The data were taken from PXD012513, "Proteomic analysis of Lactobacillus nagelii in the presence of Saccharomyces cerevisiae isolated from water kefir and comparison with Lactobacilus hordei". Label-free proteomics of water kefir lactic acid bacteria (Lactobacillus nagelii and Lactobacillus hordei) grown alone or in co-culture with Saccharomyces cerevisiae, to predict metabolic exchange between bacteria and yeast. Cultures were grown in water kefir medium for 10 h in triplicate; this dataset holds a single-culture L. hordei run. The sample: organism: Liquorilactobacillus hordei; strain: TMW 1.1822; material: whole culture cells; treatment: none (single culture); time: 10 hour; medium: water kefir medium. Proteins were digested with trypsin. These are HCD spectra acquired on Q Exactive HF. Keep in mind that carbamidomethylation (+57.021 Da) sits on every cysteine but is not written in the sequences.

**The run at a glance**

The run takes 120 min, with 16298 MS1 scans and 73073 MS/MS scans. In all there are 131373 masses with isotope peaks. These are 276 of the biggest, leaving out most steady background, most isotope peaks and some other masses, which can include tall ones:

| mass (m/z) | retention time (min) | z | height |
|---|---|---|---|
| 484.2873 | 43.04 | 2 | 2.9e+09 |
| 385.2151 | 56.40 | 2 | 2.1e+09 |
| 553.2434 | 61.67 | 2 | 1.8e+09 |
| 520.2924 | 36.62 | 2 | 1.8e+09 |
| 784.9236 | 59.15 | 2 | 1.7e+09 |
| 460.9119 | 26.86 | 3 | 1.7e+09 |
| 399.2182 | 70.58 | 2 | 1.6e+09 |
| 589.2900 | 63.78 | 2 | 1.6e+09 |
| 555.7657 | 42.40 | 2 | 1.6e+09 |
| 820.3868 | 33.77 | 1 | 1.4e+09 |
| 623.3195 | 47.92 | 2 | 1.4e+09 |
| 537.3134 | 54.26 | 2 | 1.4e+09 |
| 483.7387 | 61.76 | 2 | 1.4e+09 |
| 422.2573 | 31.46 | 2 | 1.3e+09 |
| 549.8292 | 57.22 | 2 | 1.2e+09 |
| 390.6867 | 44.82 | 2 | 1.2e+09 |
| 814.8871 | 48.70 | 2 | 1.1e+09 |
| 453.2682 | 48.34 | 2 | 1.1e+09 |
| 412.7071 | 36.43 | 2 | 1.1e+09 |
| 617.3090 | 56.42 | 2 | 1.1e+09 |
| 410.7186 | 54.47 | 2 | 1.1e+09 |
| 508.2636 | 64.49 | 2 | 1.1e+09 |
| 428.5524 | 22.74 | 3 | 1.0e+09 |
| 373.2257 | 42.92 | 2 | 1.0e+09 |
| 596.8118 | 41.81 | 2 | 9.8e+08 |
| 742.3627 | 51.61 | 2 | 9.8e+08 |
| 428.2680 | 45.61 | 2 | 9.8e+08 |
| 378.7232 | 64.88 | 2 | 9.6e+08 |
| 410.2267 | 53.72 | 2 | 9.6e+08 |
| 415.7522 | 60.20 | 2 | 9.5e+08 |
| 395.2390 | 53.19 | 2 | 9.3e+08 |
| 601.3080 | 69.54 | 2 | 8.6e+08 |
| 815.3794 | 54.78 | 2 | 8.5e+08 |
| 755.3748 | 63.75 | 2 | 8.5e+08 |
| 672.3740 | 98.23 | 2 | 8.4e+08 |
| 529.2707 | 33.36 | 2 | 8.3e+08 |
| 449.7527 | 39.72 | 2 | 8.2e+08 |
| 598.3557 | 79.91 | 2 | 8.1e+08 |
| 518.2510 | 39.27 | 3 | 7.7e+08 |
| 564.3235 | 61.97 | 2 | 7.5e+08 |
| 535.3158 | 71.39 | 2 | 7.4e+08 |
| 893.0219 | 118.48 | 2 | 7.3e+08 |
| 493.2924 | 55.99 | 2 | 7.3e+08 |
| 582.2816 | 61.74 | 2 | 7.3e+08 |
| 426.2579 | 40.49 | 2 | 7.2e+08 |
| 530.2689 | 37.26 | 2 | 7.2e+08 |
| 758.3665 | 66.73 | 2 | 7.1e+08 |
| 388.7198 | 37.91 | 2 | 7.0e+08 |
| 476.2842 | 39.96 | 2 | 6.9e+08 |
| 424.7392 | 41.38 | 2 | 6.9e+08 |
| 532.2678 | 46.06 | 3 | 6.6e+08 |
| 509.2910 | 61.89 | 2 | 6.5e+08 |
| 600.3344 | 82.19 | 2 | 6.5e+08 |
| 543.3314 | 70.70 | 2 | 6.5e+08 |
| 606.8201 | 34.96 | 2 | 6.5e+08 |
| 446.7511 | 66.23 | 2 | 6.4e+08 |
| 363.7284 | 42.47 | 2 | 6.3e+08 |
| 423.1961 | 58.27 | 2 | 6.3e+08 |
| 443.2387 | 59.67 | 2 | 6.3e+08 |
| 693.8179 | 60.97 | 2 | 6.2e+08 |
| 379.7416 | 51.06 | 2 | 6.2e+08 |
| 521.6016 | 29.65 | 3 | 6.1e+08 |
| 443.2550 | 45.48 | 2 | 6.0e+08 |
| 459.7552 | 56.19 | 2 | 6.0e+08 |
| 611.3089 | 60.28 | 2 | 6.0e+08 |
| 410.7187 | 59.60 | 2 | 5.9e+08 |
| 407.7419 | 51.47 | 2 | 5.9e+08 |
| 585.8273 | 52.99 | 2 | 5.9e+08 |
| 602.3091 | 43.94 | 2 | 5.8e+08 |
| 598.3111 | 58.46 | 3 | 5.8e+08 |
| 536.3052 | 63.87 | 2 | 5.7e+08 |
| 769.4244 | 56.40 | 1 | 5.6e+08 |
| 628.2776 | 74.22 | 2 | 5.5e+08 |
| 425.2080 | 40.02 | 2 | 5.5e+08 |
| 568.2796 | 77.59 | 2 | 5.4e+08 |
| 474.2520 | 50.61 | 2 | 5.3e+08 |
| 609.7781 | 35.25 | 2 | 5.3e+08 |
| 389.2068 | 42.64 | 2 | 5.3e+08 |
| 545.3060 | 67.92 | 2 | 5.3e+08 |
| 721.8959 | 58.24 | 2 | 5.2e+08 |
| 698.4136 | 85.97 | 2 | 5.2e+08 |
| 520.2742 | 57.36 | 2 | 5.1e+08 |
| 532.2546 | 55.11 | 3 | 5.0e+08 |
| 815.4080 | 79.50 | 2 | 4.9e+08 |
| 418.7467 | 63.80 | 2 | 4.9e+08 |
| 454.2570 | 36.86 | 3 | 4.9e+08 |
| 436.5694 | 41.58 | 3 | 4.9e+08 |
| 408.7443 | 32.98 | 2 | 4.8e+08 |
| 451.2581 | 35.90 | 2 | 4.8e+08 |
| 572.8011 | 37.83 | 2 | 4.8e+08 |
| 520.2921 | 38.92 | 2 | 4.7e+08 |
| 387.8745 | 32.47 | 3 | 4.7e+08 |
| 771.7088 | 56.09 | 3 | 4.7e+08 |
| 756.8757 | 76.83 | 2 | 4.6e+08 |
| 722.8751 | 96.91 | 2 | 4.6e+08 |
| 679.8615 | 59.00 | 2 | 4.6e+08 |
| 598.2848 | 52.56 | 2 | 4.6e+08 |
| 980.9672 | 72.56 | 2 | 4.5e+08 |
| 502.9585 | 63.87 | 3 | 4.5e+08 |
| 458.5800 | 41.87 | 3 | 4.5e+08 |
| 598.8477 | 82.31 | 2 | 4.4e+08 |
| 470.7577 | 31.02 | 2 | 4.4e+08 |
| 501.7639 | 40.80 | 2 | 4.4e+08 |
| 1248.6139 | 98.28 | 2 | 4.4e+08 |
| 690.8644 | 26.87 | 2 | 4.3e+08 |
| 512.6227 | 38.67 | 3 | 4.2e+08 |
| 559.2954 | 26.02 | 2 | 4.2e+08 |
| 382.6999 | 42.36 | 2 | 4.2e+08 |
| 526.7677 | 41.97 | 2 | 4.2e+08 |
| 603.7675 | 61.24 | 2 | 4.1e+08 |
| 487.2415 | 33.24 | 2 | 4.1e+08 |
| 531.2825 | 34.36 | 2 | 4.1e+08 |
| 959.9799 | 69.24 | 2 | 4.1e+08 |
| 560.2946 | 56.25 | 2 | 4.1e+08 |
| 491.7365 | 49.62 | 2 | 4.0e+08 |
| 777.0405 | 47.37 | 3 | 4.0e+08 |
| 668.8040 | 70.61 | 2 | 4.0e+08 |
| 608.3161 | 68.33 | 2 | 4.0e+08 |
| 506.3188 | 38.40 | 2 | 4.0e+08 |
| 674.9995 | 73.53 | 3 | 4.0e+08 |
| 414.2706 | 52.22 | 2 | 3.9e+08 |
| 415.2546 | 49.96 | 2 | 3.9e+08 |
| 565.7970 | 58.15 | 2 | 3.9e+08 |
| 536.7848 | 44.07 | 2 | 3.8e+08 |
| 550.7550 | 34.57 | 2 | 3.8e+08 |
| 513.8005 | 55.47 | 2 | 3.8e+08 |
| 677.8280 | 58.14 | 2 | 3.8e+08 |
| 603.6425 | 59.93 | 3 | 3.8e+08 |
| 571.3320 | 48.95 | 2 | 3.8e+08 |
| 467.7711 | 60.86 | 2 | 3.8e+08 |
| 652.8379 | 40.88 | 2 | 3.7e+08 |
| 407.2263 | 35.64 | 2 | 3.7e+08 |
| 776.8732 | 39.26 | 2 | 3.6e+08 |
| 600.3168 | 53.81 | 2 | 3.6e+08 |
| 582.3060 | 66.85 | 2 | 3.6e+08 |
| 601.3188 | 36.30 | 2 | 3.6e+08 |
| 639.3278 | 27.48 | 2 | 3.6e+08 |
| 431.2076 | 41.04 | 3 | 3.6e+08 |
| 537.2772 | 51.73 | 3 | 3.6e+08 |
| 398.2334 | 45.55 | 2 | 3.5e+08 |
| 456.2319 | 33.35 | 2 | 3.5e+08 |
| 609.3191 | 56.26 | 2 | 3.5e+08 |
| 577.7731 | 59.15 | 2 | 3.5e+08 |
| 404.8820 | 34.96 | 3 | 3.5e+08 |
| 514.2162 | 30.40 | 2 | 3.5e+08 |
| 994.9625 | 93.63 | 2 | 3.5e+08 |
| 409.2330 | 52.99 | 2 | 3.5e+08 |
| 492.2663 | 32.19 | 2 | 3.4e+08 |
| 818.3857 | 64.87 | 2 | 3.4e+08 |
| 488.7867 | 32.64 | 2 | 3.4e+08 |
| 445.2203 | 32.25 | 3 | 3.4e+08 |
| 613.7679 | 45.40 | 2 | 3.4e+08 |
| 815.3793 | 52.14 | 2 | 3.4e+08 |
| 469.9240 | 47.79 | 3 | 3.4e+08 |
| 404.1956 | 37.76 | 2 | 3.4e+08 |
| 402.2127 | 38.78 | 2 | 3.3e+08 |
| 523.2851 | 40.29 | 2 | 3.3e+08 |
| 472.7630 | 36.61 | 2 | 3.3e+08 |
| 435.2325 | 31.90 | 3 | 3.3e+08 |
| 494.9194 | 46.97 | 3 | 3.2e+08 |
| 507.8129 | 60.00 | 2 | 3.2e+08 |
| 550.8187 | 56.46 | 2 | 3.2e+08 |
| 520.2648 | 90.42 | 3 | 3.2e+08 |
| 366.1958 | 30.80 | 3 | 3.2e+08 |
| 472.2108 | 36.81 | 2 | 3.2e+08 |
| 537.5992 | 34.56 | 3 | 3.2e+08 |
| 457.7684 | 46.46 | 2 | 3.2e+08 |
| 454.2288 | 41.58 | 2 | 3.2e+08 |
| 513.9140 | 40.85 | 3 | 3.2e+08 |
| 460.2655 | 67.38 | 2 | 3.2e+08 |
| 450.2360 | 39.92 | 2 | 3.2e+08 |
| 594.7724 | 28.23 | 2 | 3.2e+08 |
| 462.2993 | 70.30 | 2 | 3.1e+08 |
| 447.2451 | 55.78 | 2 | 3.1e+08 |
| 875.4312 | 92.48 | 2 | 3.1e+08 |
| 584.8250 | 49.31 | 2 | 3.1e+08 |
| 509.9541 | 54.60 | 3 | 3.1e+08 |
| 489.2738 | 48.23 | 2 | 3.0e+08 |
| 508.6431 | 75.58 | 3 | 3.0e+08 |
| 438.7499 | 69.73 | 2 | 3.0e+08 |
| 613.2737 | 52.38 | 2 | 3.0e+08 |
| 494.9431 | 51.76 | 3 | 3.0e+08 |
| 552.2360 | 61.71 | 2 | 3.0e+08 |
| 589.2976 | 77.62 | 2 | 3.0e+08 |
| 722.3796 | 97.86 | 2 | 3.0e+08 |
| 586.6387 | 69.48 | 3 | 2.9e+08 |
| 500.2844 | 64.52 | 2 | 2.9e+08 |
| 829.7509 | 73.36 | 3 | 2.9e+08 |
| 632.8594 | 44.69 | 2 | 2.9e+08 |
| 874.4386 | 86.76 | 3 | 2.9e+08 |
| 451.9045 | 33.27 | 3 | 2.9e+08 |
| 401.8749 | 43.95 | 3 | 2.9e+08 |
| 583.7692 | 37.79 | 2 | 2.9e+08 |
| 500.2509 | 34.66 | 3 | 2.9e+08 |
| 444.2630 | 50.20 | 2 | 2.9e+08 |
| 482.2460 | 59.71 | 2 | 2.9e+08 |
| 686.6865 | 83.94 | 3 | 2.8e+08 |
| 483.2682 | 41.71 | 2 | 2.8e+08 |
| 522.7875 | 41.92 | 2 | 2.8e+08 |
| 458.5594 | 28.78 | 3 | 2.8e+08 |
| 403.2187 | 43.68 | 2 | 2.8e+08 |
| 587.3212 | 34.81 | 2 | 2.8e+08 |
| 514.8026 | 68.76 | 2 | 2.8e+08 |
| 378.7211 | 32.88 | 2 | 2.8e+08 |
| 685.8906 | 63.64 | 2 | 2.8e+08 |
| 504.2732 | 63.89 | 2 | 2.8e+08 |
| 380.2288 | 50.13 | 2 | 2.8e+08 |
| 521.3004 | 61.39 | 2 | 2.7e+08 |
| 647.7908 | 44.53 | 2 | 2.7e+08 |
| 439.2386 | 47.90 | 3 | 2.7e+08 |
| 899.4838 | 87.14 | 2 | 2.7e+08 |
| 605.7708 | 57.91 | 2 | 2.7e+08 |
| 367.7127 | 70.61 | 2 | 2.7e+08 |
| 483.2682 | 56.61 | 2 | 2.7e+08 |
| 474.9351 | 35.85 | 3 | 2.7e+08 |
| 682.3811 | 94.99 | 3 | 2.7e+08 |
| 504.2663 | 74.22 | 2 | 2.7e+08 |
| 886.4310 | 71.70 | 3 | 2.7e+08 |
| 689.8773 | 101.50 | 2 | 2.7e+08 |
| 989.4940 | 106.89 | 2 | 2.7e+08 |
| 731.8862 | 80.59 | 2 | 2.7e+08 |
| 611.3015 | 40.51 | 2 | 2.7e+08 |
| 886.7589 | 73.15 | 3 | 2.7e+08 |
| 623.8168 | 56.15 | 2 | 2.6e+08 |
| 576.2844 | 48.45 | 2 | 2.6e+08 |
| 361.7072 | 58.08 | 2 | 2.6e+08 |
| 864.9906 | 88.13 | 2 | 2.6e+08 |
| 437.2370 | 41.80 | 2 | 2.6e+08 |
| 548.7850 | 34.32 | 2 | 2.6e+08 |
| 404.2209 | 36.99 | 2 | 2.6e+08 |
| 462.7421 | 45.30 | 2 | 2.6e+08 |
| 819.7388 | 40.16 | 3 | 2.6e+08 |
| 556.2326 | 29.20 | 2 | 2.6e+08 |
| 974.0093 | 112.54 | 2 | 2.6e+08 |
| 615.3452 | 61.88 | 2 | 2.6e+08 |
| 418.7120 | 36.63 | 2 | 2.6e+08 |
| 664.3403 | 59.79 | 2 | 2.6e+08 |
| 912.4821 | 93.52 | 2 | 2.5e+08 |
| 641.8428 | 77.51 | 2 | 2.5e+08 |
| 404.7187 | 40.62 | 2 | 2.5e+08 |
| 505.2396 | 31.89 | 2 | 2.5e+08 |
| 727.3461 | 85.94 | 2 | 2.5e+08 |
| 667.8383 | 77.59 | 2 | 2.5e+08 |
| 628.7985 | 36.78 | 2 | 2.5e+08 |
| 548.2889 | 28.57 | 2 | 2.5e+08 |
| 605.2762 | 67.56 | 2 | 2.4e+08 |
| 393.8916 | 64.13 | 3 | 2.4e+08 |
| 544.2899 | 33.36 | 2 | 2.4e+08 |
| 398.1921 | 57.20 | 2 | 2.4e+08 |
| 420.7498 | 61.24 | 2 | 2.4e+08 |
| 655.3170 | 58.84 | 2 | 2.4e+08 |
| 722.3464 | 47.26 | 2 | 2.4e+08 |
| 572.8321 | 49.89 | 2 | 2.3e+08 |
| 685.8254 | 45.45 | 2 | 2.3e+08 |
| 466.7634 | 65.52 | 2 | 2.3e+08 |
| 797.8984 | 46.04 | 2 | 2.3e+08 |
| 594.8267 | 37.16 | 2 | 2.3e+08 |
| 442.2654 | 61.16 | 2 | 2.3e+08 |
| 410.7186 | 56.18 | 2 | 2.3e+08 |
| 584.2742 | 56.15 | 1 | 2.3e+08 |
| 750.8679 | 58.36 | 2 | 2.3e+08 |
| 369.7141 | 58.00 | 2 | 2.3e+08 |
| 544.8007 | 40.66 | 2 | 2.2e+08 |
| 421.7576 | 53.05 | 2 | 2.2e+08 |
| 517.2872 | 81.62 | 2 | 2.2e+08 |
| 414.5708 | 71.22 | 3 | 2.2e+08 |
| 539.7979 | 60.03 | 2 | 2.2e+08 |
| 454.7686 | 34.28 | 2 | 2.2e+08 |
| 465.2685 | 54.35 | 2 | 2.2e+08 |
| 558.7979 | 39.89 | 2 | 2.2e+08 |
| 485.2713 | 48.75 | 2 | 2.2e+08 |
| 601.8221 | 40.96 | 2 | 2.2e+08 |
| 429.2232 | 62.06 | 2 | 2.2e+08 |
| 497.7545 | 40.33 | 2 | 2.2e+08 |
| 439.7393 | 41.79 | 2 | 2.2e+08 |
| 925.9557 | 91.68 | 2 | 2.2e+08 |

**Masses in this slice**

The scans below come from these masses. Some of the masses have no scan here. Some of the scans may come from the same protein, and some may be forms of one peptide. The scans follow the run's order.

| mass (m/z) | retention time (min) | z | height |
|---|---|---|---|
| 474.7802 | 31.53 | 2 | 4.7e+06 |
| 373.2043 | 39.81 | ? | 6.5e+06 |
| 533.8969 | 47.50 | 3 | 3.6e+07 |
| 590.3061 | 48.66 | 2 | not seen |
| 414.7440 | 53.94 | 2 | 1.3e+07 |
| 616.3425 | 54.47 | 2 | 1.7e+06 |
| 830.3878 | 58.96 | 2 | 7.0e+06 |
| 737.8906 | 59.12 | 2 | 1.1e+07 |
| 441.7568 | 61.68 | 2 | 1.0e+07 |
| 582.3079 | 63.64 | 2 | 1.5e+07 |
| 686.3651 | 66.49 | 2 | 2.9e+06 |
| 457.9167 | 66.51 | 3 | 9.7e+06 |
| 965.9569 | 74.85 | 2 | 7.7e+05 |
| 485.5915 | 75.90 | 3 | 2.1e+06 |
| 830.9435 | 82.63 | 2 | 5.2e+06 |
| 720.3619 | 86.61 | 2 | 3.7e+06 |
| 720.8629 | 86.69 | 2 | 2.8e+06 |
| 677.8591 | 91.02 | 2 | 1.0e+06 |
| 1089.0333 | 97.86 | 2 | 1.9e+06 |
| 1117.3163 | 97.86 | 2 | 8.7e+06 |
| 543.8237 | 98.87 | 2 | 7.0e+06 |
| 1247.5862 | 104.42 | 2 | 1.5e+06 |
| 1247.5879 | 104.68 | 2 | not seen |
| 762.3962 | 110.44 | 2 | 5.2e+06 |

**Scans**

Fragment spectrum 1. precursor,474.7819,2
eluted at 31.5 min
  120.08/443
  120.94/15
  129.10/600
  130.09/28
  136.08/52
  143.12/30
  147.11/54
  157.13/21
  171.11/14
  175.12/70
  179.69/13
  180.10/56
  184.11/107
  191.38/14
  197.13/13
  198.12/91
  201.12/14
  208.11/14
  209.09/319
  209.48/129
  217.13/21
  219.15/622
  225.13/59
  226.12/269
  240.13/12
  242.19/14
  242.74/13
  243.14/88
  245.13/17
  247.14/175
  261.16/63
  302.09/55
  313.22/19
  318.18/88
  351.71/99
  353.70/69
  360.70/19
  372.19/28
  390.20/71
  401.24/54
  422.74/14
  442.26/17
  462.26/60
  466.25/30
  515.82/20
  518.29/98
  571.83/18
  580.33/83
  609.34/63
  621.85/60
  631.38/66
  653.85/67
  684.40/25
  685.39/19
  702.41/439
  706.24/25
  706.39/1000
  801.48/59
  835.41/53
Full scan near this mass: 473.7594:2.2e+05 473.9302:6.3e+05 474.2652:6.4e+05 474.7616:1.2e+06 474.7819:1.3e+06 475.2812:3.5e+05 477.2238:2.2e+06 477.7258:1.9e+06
Top hit: FVAIKENK - high
From: DNA topoisomerase 4 subunit A (parC, A0A3S6QUE2, Liquorilactobacillus hordei)
Matched peaks: 120.08: immonium F, 129.10: y1-H2O, 130.09: y1-NH3, 147.11: y1, 219.15: a2, 243.14: y2-H2O, 247.14: b2, 261.16: y2, 313.22: int AIK, 318.18: b3, 351.71: y6^2+, 372.19: y3-H2O, 390.20: y3, 401.24: y7^2+, 442.26: int AIKE, 518.29: y4, 631.38: y5, 684.40: y6-H2O, 685.39: y6-NH3, 702.41: y6, 801.48: y7

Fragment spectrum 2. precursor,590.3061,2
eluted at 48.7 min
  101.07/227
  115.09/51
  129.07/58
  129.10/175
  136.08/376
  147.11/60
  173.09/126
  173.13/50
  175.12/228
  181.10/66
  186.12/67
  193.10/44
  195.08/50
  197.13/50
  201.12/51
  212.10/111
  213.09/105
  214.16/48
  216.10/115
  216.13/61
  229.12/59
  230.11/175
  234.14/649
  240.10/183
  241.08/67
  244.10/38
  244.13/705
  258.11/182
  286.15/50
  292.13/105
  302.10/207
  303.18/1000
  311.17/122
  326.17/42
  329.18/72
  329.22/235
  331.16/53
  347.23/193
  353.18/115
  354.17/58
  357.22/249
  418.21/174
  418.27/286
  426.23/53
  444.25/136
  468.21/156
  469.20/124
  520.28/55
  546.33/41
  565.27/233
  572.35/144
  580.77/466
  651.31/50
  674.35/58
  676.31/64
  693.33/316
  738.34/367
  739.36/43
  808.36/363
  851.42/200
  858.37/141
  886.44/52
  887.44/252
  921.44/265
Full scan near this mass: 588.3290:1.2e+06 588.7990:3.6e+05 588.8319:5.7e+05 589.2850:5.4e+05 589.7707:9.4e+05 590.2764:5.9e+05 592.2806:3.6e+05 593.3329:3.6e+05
Top hit: LSQISSEM[+15.9949]LR - high
From: DNA topoisomerase 4 subunit A (parC, A0A3S6QUE2, Liquorilactobacillus hordei)
Matched peaks: 101.07: immonium Q, 173.13: a2, 175.12: y1, 201.12: b2, 311.17: b3-H2O, 329.18: b3, 418.21: y3-NH3, 651.31: y5, 674.35: y6-CH4SO, 738.34: y6, 851.42: y7
Probably co-isolated: QELDQFDQR (2+, m/z 589.77): 258.11: b2, 303.18: y2, 565.27: y4, 693.33: y5, 808.36: y6, 921.44: y7

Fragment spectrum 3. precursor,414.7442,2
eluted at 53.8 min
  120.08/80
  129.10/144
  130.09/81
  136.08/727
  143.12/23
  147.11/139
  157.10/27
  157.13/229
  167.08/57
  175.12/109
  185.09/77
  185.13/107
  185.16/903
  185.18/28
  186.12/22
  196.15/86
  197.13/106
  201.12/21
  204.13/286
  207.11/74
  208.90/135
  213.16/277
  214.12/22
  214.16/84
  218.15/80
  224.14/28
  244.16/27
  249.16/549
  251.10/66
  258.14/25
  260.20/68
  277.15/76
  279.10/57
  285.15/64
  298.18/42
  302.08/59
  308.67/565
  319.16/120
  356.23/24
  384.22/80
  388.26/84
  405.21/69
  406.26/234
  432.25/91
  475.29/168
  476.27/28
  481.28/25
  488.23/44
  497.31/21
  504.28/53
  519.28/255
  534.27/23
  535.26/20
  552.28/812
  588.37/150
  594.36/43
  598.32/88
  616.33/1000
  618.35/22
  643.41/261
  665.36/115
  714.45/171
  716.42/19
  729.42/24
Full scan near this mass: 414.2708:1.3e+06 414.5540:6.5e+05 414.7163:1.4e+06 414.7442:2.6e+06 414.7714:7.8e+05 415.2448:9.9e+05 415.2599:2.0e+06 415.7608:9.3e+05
Top hit: VLDPVSAK - very low
From: Transaldolase (TAL1, P15019, Saccharomyces cerevisiae), if the peptide is right
Matched peaks: 129.10: y1-H2O, 130.09: y1-NH3, 147.11: y1, 185.16: a2, 201.12: y2-NH3, 213.16: b2, 218.15: y2, 258.14: int VSA, 308.67: y6^2+, 598.32: y6-H2O, 616.33: y6, 729.42: y7

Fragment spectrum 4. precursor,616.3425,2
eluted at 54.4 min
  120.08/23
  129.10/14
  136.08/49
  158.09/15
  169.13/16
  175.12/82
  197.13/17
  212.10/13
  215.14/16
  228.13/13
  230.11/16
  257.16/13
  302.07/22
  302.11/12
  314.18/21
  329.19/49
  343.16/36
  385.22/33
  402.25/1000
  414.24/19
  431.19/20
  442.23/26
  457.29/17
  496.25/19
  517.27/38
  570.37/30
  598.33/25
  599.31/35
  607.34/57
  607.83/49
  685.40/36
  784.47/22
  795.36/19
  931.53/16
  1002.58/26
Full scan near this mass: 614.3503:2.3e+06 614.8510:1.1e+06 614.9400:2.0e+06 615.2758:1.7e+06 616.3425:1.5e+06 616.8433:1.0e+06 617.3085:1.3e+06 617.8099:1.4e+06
Top hit: QTAFVDLKPGR - very high
From: DNA topoisomerase 4 subunit A (parC, A0A3S6QUE2, Liquorilactobacillus hordei)
Matched peaks: 120.08: immonium F, 158.09: y1-NH3, 175.12: y1, 212.10: b2-H2O, 230.11: b2, 329.19: y3, 431.19: b4-NH3, 457.29: y4, 570.37: y5, 607.34: parent-H2O^2+, 607.83: parent-NH3^2+, 685.40: y6, 784.47: y7, 931.53: y8, 1002.58: y9

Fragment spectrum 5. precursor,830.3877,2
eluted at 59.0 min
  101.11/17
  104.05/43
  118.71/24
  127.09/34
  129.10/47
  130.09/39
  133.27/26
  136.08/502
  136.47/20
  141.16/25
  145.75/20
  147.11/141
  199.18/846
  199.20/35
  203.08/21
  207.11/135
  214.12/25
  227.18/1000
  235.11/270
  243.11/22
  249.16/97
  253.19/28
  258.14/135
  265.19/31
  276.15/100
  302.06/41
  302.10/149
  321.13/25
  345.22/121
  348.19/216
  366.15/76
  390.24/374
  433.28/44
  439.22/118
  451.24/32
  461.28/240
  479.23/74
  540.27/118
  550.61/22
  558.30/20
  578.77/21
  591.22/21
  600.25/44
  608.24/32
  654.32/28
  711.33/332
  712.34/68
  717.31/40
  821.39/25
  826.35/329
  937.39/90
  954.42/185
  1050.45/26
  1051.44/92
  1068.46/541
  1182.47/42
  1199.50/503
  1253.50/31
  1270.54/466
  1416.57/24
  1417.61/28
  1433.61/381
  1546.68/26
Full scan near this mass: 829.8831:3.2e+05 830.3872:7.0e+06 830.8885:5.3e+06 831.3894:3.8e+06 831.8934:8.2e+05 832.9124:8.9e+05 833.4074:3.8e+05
Top hit: ILYAMNQDGNTYEK - very high
From: DNA topoisomerase 4 subunit A (parC, A0A3S6QUE2, Liquorilactobacillus hordei)
Matched peaks: 104.05: immonium M, 129.10: y1-H2O, 130.09: y1-NH3, 136.08: immonium Y, 147.11: y1, 199.18: a2, 203.08: int AM, 207.11: int YA-CO, 227.18: b2, 235.11: int YA, 243.11: int NQ, 258.14: y2-H2O, 276.15: y2, 348.19: int LYA, 366.15: int YAM, 390.24: b3, 433.28: a4, 439.22: y3, 461.28: b4, 479.23: int LYAM, 540.27: y4, 600.25: y10^2+, 711.33: y6, 717.31: y12^2+, 826.35: y7, 937.39: y8-NH3, 954.42: y8, 1050.45: y9-H2O, 1051.44: y9-NH3, 1068.46: y9, 1182.47: y10-NH3, 1199.50: y10, 1253.50: y11-NH3, 1270.54: y11, 1416.57: y12-NH3, 1433.61: y12, 1546.68: y13

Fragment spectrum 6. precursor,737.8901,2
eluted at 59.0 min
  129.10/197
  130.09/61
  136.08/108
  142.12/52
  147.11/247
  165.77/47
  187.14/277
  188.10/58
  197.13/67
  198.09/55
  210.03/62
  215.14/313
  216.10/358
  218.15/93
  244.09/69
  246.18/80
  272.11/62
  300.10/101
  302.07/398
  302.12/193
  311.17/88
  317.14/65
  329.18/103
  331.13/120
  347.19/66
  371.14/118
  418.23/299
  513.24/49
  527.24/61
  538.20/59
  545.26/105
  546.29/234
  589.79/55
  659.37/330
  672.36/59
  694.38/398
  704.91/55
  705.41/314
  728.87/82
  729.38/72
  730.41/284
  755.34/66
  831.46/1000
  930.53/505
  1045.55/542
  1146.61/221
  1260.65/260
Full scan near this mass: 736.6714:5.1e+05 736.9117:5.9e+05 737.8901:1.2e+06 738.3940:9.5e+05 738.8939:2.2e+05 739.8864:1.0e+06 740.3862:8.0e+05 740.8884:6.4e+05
Top hit: LTNTDVTALQAEAK - very high
From: DNA topoisomerase 4 subunit A (parC, A0A3S6QUE2, Liquorilactobacillus hordei)
Matched peaks: 129.10: y1-H2O, 130.09: y1-NH3, 147.11: y1, 187.14: a2, 188.10: int TN-CO, 197.13: b2-H2O, 198.09: int TN-H2O, 215.14: b2, 216.10: int TN, 218.15: y2, 311.17: b3-H2O, 317.14: int TNT, 329.18: b3, 331.13: int NTD, 347.19: y3, 418.23: y4, 527.24: b5-H2O, 545.26: b5, 546.29: y5, 659.37: y6, 672.36: y13-H2O^2+, 729.38: parent-NH3^2+, 730.41: y7, 831.46: y8, 930.53: y9, 1045.55: y10, 1146.61: y11, 1260.65: y12

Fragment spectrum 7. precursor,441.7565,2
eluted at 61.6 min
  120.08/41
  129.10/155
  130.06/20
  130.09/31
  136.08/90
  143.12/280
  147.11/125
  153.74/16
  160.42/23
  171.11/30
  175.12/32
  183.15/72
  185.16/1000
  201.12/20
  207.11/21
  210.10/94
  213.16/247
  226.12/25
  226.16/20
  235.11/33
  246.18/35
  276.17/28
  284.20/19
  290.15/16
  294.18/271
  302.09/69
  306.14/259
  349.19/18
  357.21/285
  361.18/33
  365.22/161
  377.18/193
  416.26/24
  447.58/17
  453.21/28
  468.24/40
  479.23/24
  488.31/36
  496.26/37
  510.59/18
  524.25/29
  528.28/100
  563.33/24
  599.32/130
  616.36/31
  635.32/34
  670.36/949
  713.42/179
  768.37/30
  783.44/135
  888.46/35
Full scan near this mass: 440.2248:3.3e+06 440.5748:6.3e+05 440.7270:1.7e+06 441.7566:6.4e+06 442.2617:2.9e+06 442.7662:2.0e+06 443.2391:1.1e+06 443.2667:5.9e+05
Top hit: VIAAYAFK - very high
From: DNA topoisomerase 4 subunit A (parC, A0A3S6QUE2, Liquorilactobacillus hordei)
Matched peaks: 120.08: immonium F, 129.10: y1-H2O, 130.09: y1-NH3, 136.08: immonium Y, 147.11: y1, 185.16: a2, 207.11: int AY-CO, 213.16: b2, 235.11: int AY, 276.17: y2-H2O, 284.20: b3, 294.18: y2, 306.14: int AAY, 365.22: y3, 377.18: int AAYA, 453.21: int AYAF, 528.28: y4, 599.32: y5, 670.36: y6, 783.44: y7

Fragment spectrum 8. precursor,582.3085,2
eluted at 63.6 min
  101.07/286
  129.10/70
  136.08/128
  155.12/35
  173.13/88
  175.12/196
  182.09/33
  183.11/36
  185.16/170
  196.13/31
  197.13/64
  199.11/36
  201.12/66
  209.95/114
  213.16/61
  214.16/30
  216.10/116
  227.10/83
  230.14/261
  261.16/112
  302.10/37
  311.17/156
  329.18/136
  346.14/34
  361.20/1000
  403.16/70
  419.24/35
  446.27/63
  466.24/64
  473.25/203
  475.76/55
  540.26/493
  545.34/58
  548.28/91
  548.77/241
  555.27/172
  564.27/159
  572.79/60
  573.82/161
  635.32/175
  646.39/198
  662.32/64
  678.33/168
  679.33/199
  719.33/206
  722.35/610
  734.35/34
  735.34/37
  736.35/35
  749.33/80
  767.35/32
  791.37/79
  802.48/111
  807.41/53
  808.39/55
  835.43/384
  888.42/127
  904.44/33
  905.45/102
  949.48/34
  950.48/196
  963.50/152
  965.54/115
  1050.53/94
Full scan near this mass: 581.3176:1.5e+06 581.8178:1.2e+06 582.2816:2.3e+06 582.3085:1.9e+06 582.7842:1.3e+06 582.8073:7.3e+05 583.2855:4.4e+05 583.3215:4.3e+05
Relative to scan 2, this peptide measures about 16.00 Da lighter. Shared peaks include that scan's b2, b3 and y1. Shifted by that mass: that scan's y5 to 635.32, y6 to 722.35, y7 to 835.43.
Top hit: LSQISSEMLR - very high
From: DNA topoisomerase 4 subunit A (parC, A0A3S6QUE2, Liquorilactobacillus hordei)
Matched peaks: 101.07: immonium Q, 173.13: a2, 175.12: y1, 183.11: b2-H2O, 201.12: b2, 311.17: b3-H2O, 329.18: b3, 419.24: y3, 473.25: y8-H2O^2+, 548.28: y4, 635.32: y5, 722.35: y6, 835.43: y7, 963.50: y8, 1050.53: y9

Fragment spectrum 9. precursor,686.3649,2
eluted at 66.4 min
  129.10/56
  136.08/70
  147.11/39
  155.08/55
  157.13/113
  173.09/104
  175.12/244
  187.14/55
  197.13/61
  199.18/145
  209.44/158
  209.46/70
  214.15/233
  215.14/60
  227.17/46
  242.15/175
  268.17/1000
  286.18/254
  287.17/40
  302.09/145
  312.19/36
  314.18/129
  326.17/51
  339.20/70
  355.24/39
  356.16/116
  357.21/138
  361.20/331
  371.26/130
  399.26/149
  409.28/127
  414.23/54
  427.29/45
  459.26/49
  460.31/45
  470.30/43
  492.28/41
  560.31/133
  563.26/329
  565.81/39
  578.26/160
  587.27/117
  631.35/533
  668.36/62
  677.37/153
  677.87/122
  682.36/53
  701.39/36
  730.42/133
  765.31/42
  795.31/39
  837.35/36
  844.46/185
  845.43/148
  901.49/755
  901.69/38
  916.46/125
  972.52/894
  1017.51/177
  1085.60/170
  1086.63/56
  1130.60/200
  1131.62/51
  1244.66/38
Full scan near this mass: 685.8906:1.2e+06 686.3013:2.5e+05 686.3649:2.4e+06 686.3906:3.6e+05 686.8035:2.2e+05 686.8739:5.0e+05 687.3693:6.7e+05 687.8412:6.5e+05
Top hit: QILTAYLEHQR - high
From: DNA topoisomerase 4 subunit A (parC, A0A3S6QUE2, Liquorilactobacillus hordei)
Matched peaks: 136.08: immonium Y, 175.12: y1, 214.15: a2, 242.15: b2, 355.24: b3, 565.81: y9^2+, 677.37: parent-H2O^2+, 677.87: parent-NH3^2+, 682.36: y5, 845.43: y6, 916.46: y7, 1017.51: y8, 1130.60: y9

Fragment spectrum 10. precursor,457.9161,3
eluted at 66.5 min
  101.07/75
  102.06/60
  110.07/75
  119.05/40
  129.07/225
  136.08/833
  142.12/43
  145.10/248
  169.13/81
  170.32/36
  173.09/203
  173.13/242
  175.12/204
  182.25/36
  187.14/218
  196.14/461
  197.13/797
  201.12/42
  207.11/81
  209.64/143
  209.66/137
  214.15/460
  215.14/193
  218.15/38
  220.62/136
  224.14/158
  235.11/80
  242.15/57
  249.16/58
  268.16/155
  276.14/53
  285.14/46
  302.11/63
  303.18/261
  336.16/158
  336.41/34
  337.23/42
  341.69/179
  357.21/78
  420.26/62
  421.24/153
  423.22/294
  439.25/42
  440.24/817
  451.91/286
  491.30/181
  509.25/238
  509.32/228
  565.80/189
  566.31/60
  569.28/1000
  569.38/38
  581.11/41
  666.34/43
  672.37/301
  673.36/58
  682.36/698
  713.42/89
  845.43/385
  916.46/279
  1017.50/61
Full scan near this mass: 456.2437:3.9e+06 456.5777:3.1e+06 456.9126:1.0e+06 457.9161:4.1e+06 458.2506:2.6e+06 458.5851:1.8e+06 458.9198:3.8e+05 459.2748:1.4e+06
The same neutral mass as scan 9, at another charge and at about the same time. Recurring here: scan 9's b2, y1, y5, y6, y7, y8 and y9^2+.
Top hit: QILTAYLEHQR - very high
From: DNA topoisomerase 4 subunit A (parC, A0A3S6QUE2, Liquorilactobacillus hordei)
Matched peaks: 101.07: a1, 102.06: immonium E, 110.07: immonium H, 136.08: immonium Y, 145.10: int TA-CO, 173.09: int TA, 175.12: y1, 187.14: int LT-CO, 197.13: int LT-H2O, 207.11: int AY-CO, 214.15: a2, 215.14: int LT, 220.62: y3^2+, 224.14: b2-H2O, 235.11: int AY, 242.15: b2, 276.14: y4-H2O^2+, 285.14: y4^2+, 303.18: y2, 336.16: int TAY, 337.23: b3-H2O, 341.69: y5^2+, 423.22: y6^2+, 439.25: b4-NH3, 440.24: y3, 451.91: parent-H2O^3+, 509.25: y8^2+, 509.32: b5-H2O, 565.80: y9^2+, 569.28: y4, 672.37: b6-H2O, 673.36: b6-NH3, 682.36: y5, 845.43: y6, 916.46: y7, 1017.50: y8

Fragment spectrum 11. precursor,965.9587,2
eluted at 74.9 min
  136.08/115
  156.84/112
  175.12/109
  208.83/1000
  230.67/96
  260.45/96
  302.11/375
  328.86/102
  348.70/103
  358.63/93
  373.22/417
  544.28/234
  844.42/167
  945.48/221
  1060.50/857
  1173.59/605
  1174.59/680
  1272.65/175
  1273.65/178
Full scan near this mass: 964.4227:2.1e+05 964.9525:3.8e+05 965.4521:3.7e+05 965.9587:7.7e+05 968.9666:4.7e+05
Top hit: YSN[+0.9840]GSFVIDTATQGNPTR selected as M+2 - high; YSNGSFVIDTATQGNPTR selected as M+3 - very low
From: DNA topoisomerase 4 subunit A (parC, A0A3S6QUE2, Liquorilactobacillus hordei)
Matched peaks, assuming the first: 136.08: immonium Y, 175.12: y1, 373.22: y3, 544.28: y5, 844.42: y8, 945.48: y9, 1060.50: y10, 1173.59: y11, 1174.59: y11 M+1, 1272.65: y12, 1273.65: y12 M+1

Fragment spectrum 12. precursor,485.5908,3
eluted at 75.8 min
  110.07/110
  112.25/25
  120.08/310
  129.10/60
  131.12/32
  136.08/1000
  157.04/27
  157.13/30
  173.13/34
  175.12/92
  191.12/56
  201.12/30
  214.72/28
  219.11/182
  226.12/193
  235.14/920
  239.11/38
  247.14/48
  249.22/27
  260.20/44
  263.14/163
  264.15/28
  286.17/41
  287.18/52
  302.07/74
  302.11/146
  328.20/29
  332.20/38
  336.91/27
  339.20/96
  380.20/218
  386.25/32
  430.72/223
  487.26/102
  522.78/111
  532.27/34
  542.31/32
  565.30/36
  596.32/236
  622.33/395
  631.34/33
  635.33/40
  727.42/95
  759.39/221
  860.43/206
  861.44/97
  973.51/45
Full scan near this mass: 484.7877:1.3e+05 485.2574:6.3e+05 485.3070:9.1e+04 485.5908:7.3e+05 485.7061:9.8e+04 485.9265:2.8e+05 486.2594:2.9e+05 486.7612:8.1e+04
Top hit: YVFAITHGGYGLR selected as M+1 - very high
From: DNA topoisomerase 4 subunit A (parC, A0A3S6QUE2, Liquorilactobacillus hordei)
Matched peaks: 110.07: immonium H, 120.08: immonium F, 136.08: immonium Y, 175.12: y1, 191.12: int FA-CO, 219.11: int FA, 235.14: a2, 239.11: int TH, 247.14: int VF, 263.14: b2, 286.17: int AIT, 328.20: y3-NH3, 332.20: int FAI, 380.20: y7^2+, 430.72: y8^2+, 487.26: y9^2+, 522.78: y10^2+, 565.30: y5, 596.32: y11^2+, 622.33: y6, 759.39: y7, 860.43: y8, 973.51: y9

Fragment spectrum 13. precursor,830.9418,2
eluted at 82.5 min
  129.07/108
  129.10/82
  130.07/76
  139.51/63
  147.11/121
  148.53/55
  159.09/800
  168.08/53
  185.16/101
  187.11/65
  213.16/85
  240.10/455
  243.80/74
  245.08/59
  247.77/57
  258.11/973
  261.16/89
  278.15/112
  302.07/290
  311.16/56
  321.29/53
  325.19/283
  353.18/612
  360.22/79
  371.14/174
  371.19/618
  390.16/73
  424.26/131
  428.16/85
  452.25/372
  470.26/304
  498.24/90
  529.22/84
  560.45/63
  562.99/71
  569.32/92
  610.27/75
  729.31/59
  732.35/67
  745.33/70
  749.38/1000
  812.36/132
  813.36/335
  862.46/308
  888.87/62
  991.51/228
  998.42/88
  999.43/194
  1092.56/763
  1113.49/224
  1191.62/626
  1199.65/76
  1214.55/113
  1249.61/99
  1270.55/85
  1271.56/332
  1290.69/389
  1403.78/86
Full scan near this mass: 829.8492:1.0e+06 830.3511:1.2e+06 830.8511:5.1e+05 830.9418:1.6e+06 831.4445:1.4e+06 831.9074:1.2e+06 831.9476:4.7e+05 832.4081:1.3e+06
Top hit: EQIVVTEIPYEVNK - very high
From: DNA topoisomerase 4 subunit A (parC, A0A3S6QUE2, Liquorilactobacillus hordei)
Matched peaks: 129.10: y1-H2O, 147.11: y1, 185.16: int IV-CO, 213.16: int IV, 240.10: b2-H2O, 258.11: b2, 261.16: y2, 353.18: b3-H2O, 360.22: y3, 371.19: b3, 390.16: int PYE, 452.25: b4-H2O, 470.26: b4, 569.32: b5, 749.38: y6, 862.46: y7, 991.51: y8, 1092.56: y9, 1191.62: y10, 1290.69: y11, 1403.78: y12

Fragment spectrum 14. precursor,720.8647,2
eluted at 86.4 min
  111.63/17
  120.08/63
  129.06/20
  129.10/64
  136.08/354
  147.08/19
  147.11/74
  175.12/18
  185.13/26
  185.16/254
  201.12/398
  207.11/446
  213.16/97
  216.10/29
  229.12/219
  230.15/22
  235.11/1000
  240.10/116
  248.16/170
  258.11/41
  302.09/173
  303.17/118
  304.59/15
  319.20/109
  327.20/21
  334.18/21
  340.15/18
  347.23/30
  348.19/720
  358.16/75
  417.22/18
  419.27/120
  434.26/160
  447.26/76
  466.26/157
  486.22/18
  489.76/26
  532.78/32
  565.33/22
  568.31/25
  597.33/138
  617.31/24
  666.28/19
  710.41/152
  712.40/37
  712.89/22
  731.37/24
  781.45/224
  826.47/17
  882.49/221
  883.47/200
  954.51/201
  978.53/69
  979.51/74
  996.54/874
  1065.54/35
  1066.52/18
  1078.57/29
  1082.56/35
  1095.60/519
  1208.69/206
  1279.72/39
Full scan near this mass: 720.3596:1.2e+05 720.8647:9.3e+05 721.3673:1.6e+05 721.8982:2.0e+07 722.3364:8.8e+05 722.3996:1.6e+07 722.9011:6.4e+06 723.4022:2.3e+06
Top hit: DLEQAGNFVFATK selected as M+1 - very high
From: DNA topoisomerase 4 subunit A (parC, A0A3S6QUE2, Liquorilactobacillus hordei)
Matched peaks: 120.08: immonium F, 129.10: y1-H2O, 147.11: y1, 201.12: a2, 229.12: b2, 230.15: y2-H2O, 248.16: y2, 319.20: y3, 340.15: b3-H2O, 348.19: y6-NH3^2+, 358.16: b3, 466.26: y4, 486.22: b4, 532.78: y10-H2O^2+, 565.33: y5, 712.40: y6, 883.47: y8, 954.51: y9, 1065.54: y10-NH3, 1082.56: y10

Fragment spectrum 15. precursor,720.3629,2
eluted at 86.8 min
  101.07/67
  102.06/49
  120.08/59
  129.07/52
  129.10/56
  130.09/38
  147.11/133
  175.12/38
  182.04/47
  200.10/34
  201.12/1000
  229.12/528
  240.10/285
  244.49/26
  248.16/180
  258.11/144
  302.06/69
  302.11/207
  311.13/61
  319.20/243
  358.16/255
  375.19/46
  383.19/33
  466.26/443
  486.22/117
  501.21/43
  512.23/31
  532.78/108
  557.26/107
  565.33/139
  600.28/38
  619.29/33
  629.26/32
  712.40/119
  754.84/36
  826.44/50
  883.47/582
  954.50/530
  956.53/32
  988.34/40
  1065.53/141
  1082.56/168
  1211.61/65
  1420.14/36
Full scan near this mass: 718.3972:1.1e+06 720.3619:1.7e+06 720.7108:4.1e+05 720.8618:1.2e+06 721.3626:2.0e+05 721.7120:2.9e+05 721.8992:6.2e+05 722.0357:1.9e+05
Top hit: DLEQAGNFVFATK - very high
From: DNA topoisomerase 4 subunit A (parC, A0A3S6QUE2, Liquorilactobacillus hordei)
Matched peaks: 101.07: immonium Q, 102.06: immonium E, 120.08: immonium F, 129.07: int AG, 129.10: y1-H2O, 130.09: y1-NH3, 147.11: y1, 200.10: int QA, 201.12: a2, 229.12: b2, 240.10: int EQ-H2O, 248.16: y2, 258.11: int EQ, 319.20: y3, 358.16: b3, 466.26: y4, 486.22: b4, 532.78: y10-H2O^2+, 557.26: b5, 565.33: y5, 712.40: y6, 826.44: y7, 883.47: y8, 954.50: y9, 1065.53: y10-NH3, 1082.56: y10, 1211.61: y11

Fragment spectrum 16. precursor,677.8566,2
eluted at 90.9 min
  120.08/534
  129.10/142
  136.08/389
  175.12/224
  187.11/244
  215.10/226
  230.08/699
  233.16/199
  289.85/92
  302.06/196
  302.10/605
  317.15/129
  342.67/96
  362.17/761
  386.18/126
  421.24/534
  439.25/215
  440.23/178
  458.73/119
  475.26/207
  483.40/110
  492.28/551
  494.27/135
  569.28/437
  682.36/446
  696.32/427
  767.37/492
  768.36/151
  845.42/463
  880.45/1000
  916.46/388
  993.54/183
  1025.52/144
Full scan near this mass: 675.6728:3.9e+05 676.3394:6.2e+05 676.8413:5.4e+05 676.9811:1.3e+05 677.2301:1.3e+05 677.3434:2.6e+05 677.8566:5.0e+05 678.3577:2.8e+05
Against scan 9, this peptide measures about 17.02 Da lighter. Shared peaks include that scan's y1, y5, y6 and y7.
Top hit: [-17.0265]-QILTAYLEHQR - very high
From: DNA topoisomerase 4 subunit A (parC, A0A3S6QUE2, Liquorilactobacillus hordei)
Matched peaks: 136.08: immonium Y, 175.12: y1, 421.24: b4-H2O, 439.25: b4, 440.23: y3, 458.73: y7^2+, 492.28: b5-H2O, 569.28: y4, 682.36: y5, 845.42: y6, 916.46: y7

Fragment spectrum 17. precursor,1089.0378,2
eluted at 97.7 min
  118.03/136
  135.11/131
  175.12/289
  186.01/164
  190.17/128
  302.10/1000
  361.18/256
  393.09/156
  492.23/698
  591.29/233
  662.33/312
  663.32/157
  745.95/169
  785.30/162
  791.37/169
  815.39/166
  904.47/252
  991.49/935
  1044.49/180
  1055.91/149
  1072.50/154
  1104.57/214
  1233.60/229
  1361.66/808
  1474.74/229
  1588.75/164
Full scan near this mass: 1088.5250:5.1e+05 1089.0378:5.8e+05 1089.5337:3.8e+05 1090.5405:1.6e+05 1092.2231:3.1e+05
Top hit: VESQGSNIQELSLEAVMGER selected as M+1 - very high
From: DNA topoisomerase 4 subunit A (parC, A0A3S6QUE2, Liquorilactobacillus hordei)
Matched peaks: 175.12: y1, 361.18: y3, 492.23: y4, 591.29: y5, 662.33: y6, 791.37: y7, 815.39: b8, 904.47: y8, 991.49: y9, 1044.49: a10, 1072.50: b10, 1104.57: y10, 1233.60: y11, 1361.66: y12, 1474.74: y13

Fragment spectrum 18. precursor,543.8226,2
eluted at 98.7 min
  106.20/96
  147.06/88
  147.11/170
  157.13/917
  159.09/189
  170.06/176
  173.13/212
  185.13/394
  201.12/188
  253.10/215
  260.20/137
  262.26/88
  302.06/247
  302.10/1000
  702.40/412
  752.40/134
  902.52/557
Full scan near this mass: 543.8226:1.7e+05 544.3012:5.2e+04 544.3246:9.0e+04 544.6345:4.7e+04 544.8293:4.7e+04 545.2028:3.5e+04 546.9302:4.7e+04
Top hit: ALSILDDVIK - high
From: DNA topoisomerase 4 subunit A (parC, A0A3S6QUE2, Liquorilactobacillus hordei)
Matched peaks: 147.11: y1, 157.13: a2, 173.13: int LS-CO, 185.13: b2, 201.12: int LS, 260.20: y2, 702.40: y6, 902.52: y8

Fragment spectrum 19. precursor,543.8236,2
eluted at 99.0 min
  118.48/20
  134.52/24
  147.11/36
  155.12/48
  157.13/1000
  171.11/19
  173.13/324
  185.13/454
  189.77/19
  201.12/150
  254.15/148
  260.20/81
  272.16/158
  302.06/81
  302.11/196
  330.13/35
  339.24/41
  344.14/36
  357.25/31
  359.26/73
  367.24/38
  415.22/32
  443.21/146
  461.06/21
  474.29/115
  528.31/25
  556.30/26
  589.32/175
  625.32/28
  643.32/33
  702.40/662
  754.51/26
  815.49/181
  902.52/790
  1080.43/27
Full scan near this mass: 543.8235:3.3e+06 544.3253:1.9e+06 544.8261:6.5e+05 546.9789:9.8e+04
The same precursor as scan 18 and at about the same time. The peaks in common include that scan's b2, y1, y2, y6 and y8.
Top hit: ALSILDDVIK - very high
From: DNA topoisomerase 4 subunit A (parC, A0A3S6QUE2, Liquorilactobacillus hordei)
Matched peaks: 147.11: y1, 157.13: a2, 173.13: int LS-CO, 185.13: b2, 201.12: int LS, 254.15: b3-H2O, 260.20: y2, 272.16: b3, 330.13: int DDV, 344.14: int LDD, 359.26: y3, 367.24: b4-H2O, 443.21: int LDDV, 474.29: y4, 589.32: y5, 702.40: y6, 815.49: y7, 902.52: y8

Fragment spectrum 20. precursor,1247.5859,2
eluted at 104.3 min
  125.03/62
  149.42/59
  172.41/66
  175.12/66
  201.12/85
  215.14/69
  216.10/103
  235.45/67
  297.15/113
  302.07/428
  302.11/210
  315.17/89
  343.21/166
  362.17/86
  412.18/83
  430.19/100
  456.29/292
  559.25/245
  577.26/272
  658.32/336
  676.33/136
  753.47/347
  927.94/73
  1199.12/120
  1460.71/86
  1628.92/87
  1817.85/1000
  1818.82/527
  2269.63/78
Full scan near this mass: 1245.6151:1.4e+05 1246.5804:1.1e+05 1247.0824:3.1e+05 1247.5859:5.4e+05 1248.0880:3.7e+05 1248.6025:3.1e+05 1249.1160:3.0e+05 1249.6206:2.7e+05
Top hit: NTVDFVPNFDDTDMEPTVLPAR selected as M+1 - high
From: DNA topoisomerase 4 subunit A (parC, A0A3S6QUE2, Liquorilactobacillus hordei)
Matched peaks: 175.12: y1, 201.12: int TV, 216.10: b2, 297.15: b3-H2O, 315.17: b3, 343.21: y3, 362.17: int VDF, 412.18: b4-H2O, 430.19: b4, 456.29: y4, 559.25: b5-H2O, 577.26: b5, 658.32: b6-H2O, 676.33: b6, 753.47: y7, 1817.85: y16

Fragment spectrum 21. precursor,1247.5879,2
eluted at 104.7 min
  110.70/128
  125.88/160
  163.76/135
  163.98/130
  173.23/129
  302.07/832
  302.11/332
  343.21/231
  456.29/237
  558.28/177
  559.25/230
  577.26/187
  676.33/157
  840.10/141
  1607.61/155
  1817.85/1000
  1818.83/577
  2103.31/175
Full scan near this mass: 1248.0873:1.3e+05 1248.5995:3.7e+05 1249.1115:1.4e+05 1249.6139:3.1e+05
Top hit: NTVDFVPNFDDTDMEPTVLPAR selected as M+1 - low
From: DNA topoisomerase 4 subunit A (parC, A0A3S6QUE2, Liquorilactobacillus hordei), if the peptide is right
Matched peaks: 343.21: y3, 456.29: y4, 559.25: b5-H2O, 577.26: b5, 676.33: b6

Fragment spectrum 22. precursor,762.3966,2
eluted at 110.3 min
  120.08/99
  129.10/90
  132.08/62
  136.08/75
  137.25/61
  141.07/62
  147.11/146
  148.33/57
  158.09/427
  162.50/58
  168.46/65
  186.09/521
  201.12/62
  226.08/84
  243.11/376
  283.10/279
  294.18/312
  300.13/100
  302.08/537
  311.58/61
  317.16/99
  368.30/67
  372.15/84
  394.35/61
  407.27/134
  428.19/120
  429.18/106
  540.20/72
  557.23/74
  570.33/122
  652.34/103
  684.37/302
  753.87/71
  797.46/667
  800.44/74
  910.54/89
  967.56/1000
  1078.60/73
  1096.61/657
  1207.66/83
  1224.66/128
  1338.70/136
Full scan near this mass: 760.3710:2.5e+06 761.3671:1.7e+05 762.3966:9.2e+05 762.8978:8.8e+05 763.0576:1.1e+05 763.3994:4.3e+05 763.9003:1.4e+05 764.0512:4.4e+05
Top hit: NANQEGILNYLFK - very high
From: DNA topoisomerase 4 subunit A (parC, A0A3S6QUE2, Liquorilactobacillus hordei)
Matched peaks: 120.08: immonium F, 129.10: y1-H2O, 136.08: immonium Y, 147.11: y1, 158.09: a2, 186.09: b2, 243.11: int NQ, 283.10: b3-NH3, 294.18: y2, 300.13: b3, 372.15: int NQE, 407.27: y3, 428.19: b4, 429.18: int NQEG, 540.20: b5-NH3, 557.23: b5, 570.33: y4, 684.37: y5, 797.46: y6, 910.54: y7, 967.56: y8, 1078.60: y9-H2O, 1096.61: y9, 1224.66: y10, 1338.70: y11

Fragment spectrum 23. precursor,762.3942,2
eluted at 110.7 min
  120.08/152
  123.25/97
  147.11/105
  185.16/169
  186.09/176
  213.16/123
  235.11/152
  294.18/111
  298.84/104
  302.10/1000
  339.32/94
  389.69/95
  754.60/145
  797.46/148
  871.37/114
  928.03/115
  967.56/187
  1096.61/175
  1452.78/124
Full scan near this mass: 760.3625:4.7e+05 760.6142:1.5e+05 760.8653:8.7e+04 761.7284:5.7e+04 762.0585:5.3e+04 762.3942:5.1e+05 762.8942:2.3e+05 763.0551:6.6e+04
Same precursor as scan 22 and at about the same time. Recurring here: scan 22's b2, y1, y2, y6, y8 and y9.
Top hit: NANQEGILNYLFK - very high
From: DNA topoisomerase 4 subunit A (parC, A0A3S6QUE2, Liquorilactobacillus hordei)
Matched peaks: 120.08: immonium F, 147.11: y1, 186.09: b2, 294.18: y2, 797.46: y6, 967.56: y8, 1096.61: y9

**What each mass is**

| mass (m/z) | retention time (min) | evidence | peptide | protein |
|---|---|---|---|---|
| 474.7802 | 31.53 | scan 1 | FVAIKENK | parC |
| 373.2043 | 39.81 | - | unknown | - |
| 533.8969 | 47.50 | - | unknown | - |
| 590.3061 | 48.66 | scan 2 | LSQISSEM[+15.9949]LR | parC |
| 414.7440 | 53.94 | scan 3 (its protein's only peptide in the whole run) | VLDPVSAK (only a guess) | TAL1, if the peptide is right (rests on one peptide) |
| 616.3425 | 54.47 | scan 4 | QTAFVDLKPGR | parC |
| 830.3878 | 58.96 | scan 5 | ILYAMNQDGNTYEK | parC |
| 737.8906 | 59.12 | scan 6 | LTNTDVTALQAEAK | parC |
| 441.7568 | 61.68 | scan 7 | VIAAYAFK | parC |
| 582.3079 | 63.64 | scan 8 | LSQISSEMLR | parC |
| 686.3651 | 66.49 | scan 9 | QILTAYLEHQR | parC |
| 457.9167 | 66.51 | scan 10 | QILTAYLEHQR | parC |
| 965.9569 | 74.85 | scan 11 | YSN[+0.9840]GSFVIDTATQGNPTR selected as M+2 | parC |
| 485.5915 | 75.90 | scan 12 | YVFAITHGGYGLR selected as M+1 | parC |
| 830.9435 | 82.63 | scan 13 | EQIVVTEIPYEVNK | parC |
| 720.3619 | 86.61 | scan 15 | DLEQAGNFVFATK | parC |
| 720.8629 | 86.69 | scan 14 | DLEQAGNFVFATK selected as M+1 | parC |
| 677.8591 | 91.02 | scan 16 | [-17.0265]-QILTAYLEHQR | parC |
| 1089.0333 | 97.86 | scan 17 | VESQGSNIQELSLEAVMGER selected as M+1 | parC |
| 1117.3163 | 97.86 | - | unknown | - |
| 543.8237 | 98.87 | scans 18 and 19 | ALSILDDVIK | parC |
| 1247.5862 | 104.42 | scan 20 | NTVDFVPNFDDTDMEPTVLPAR selected as M+1 | parC |
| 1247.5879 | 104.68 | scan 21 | NTVDFVPNFDDTDMEPTVLPAR selected as M+1 (uncertain) | parC, if the peptide is right |
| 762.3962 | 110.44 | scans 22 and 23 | NANQEGILNYLFK | parC |

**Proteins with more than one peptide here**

- Scans 1, 2, 4, 5, 6, 7, 8, 9, 10, 11, 12, 13, 14, 15, 16, 17, 18, 19, 20, 22 and 23: 15 peptides of DNA topoisomerase 4 subunit A (parC, A0A3S6QUE2, Liquorilactobacillus hordei). These scans cover residues 2-21, 49-62, 128-137, 142-163, 257-270, 310-322, 349-359, 386-395, 432-445, 594-614, 620-630, 664-676 and 791-816 of its 818 residues. Scan 21 may belong here too.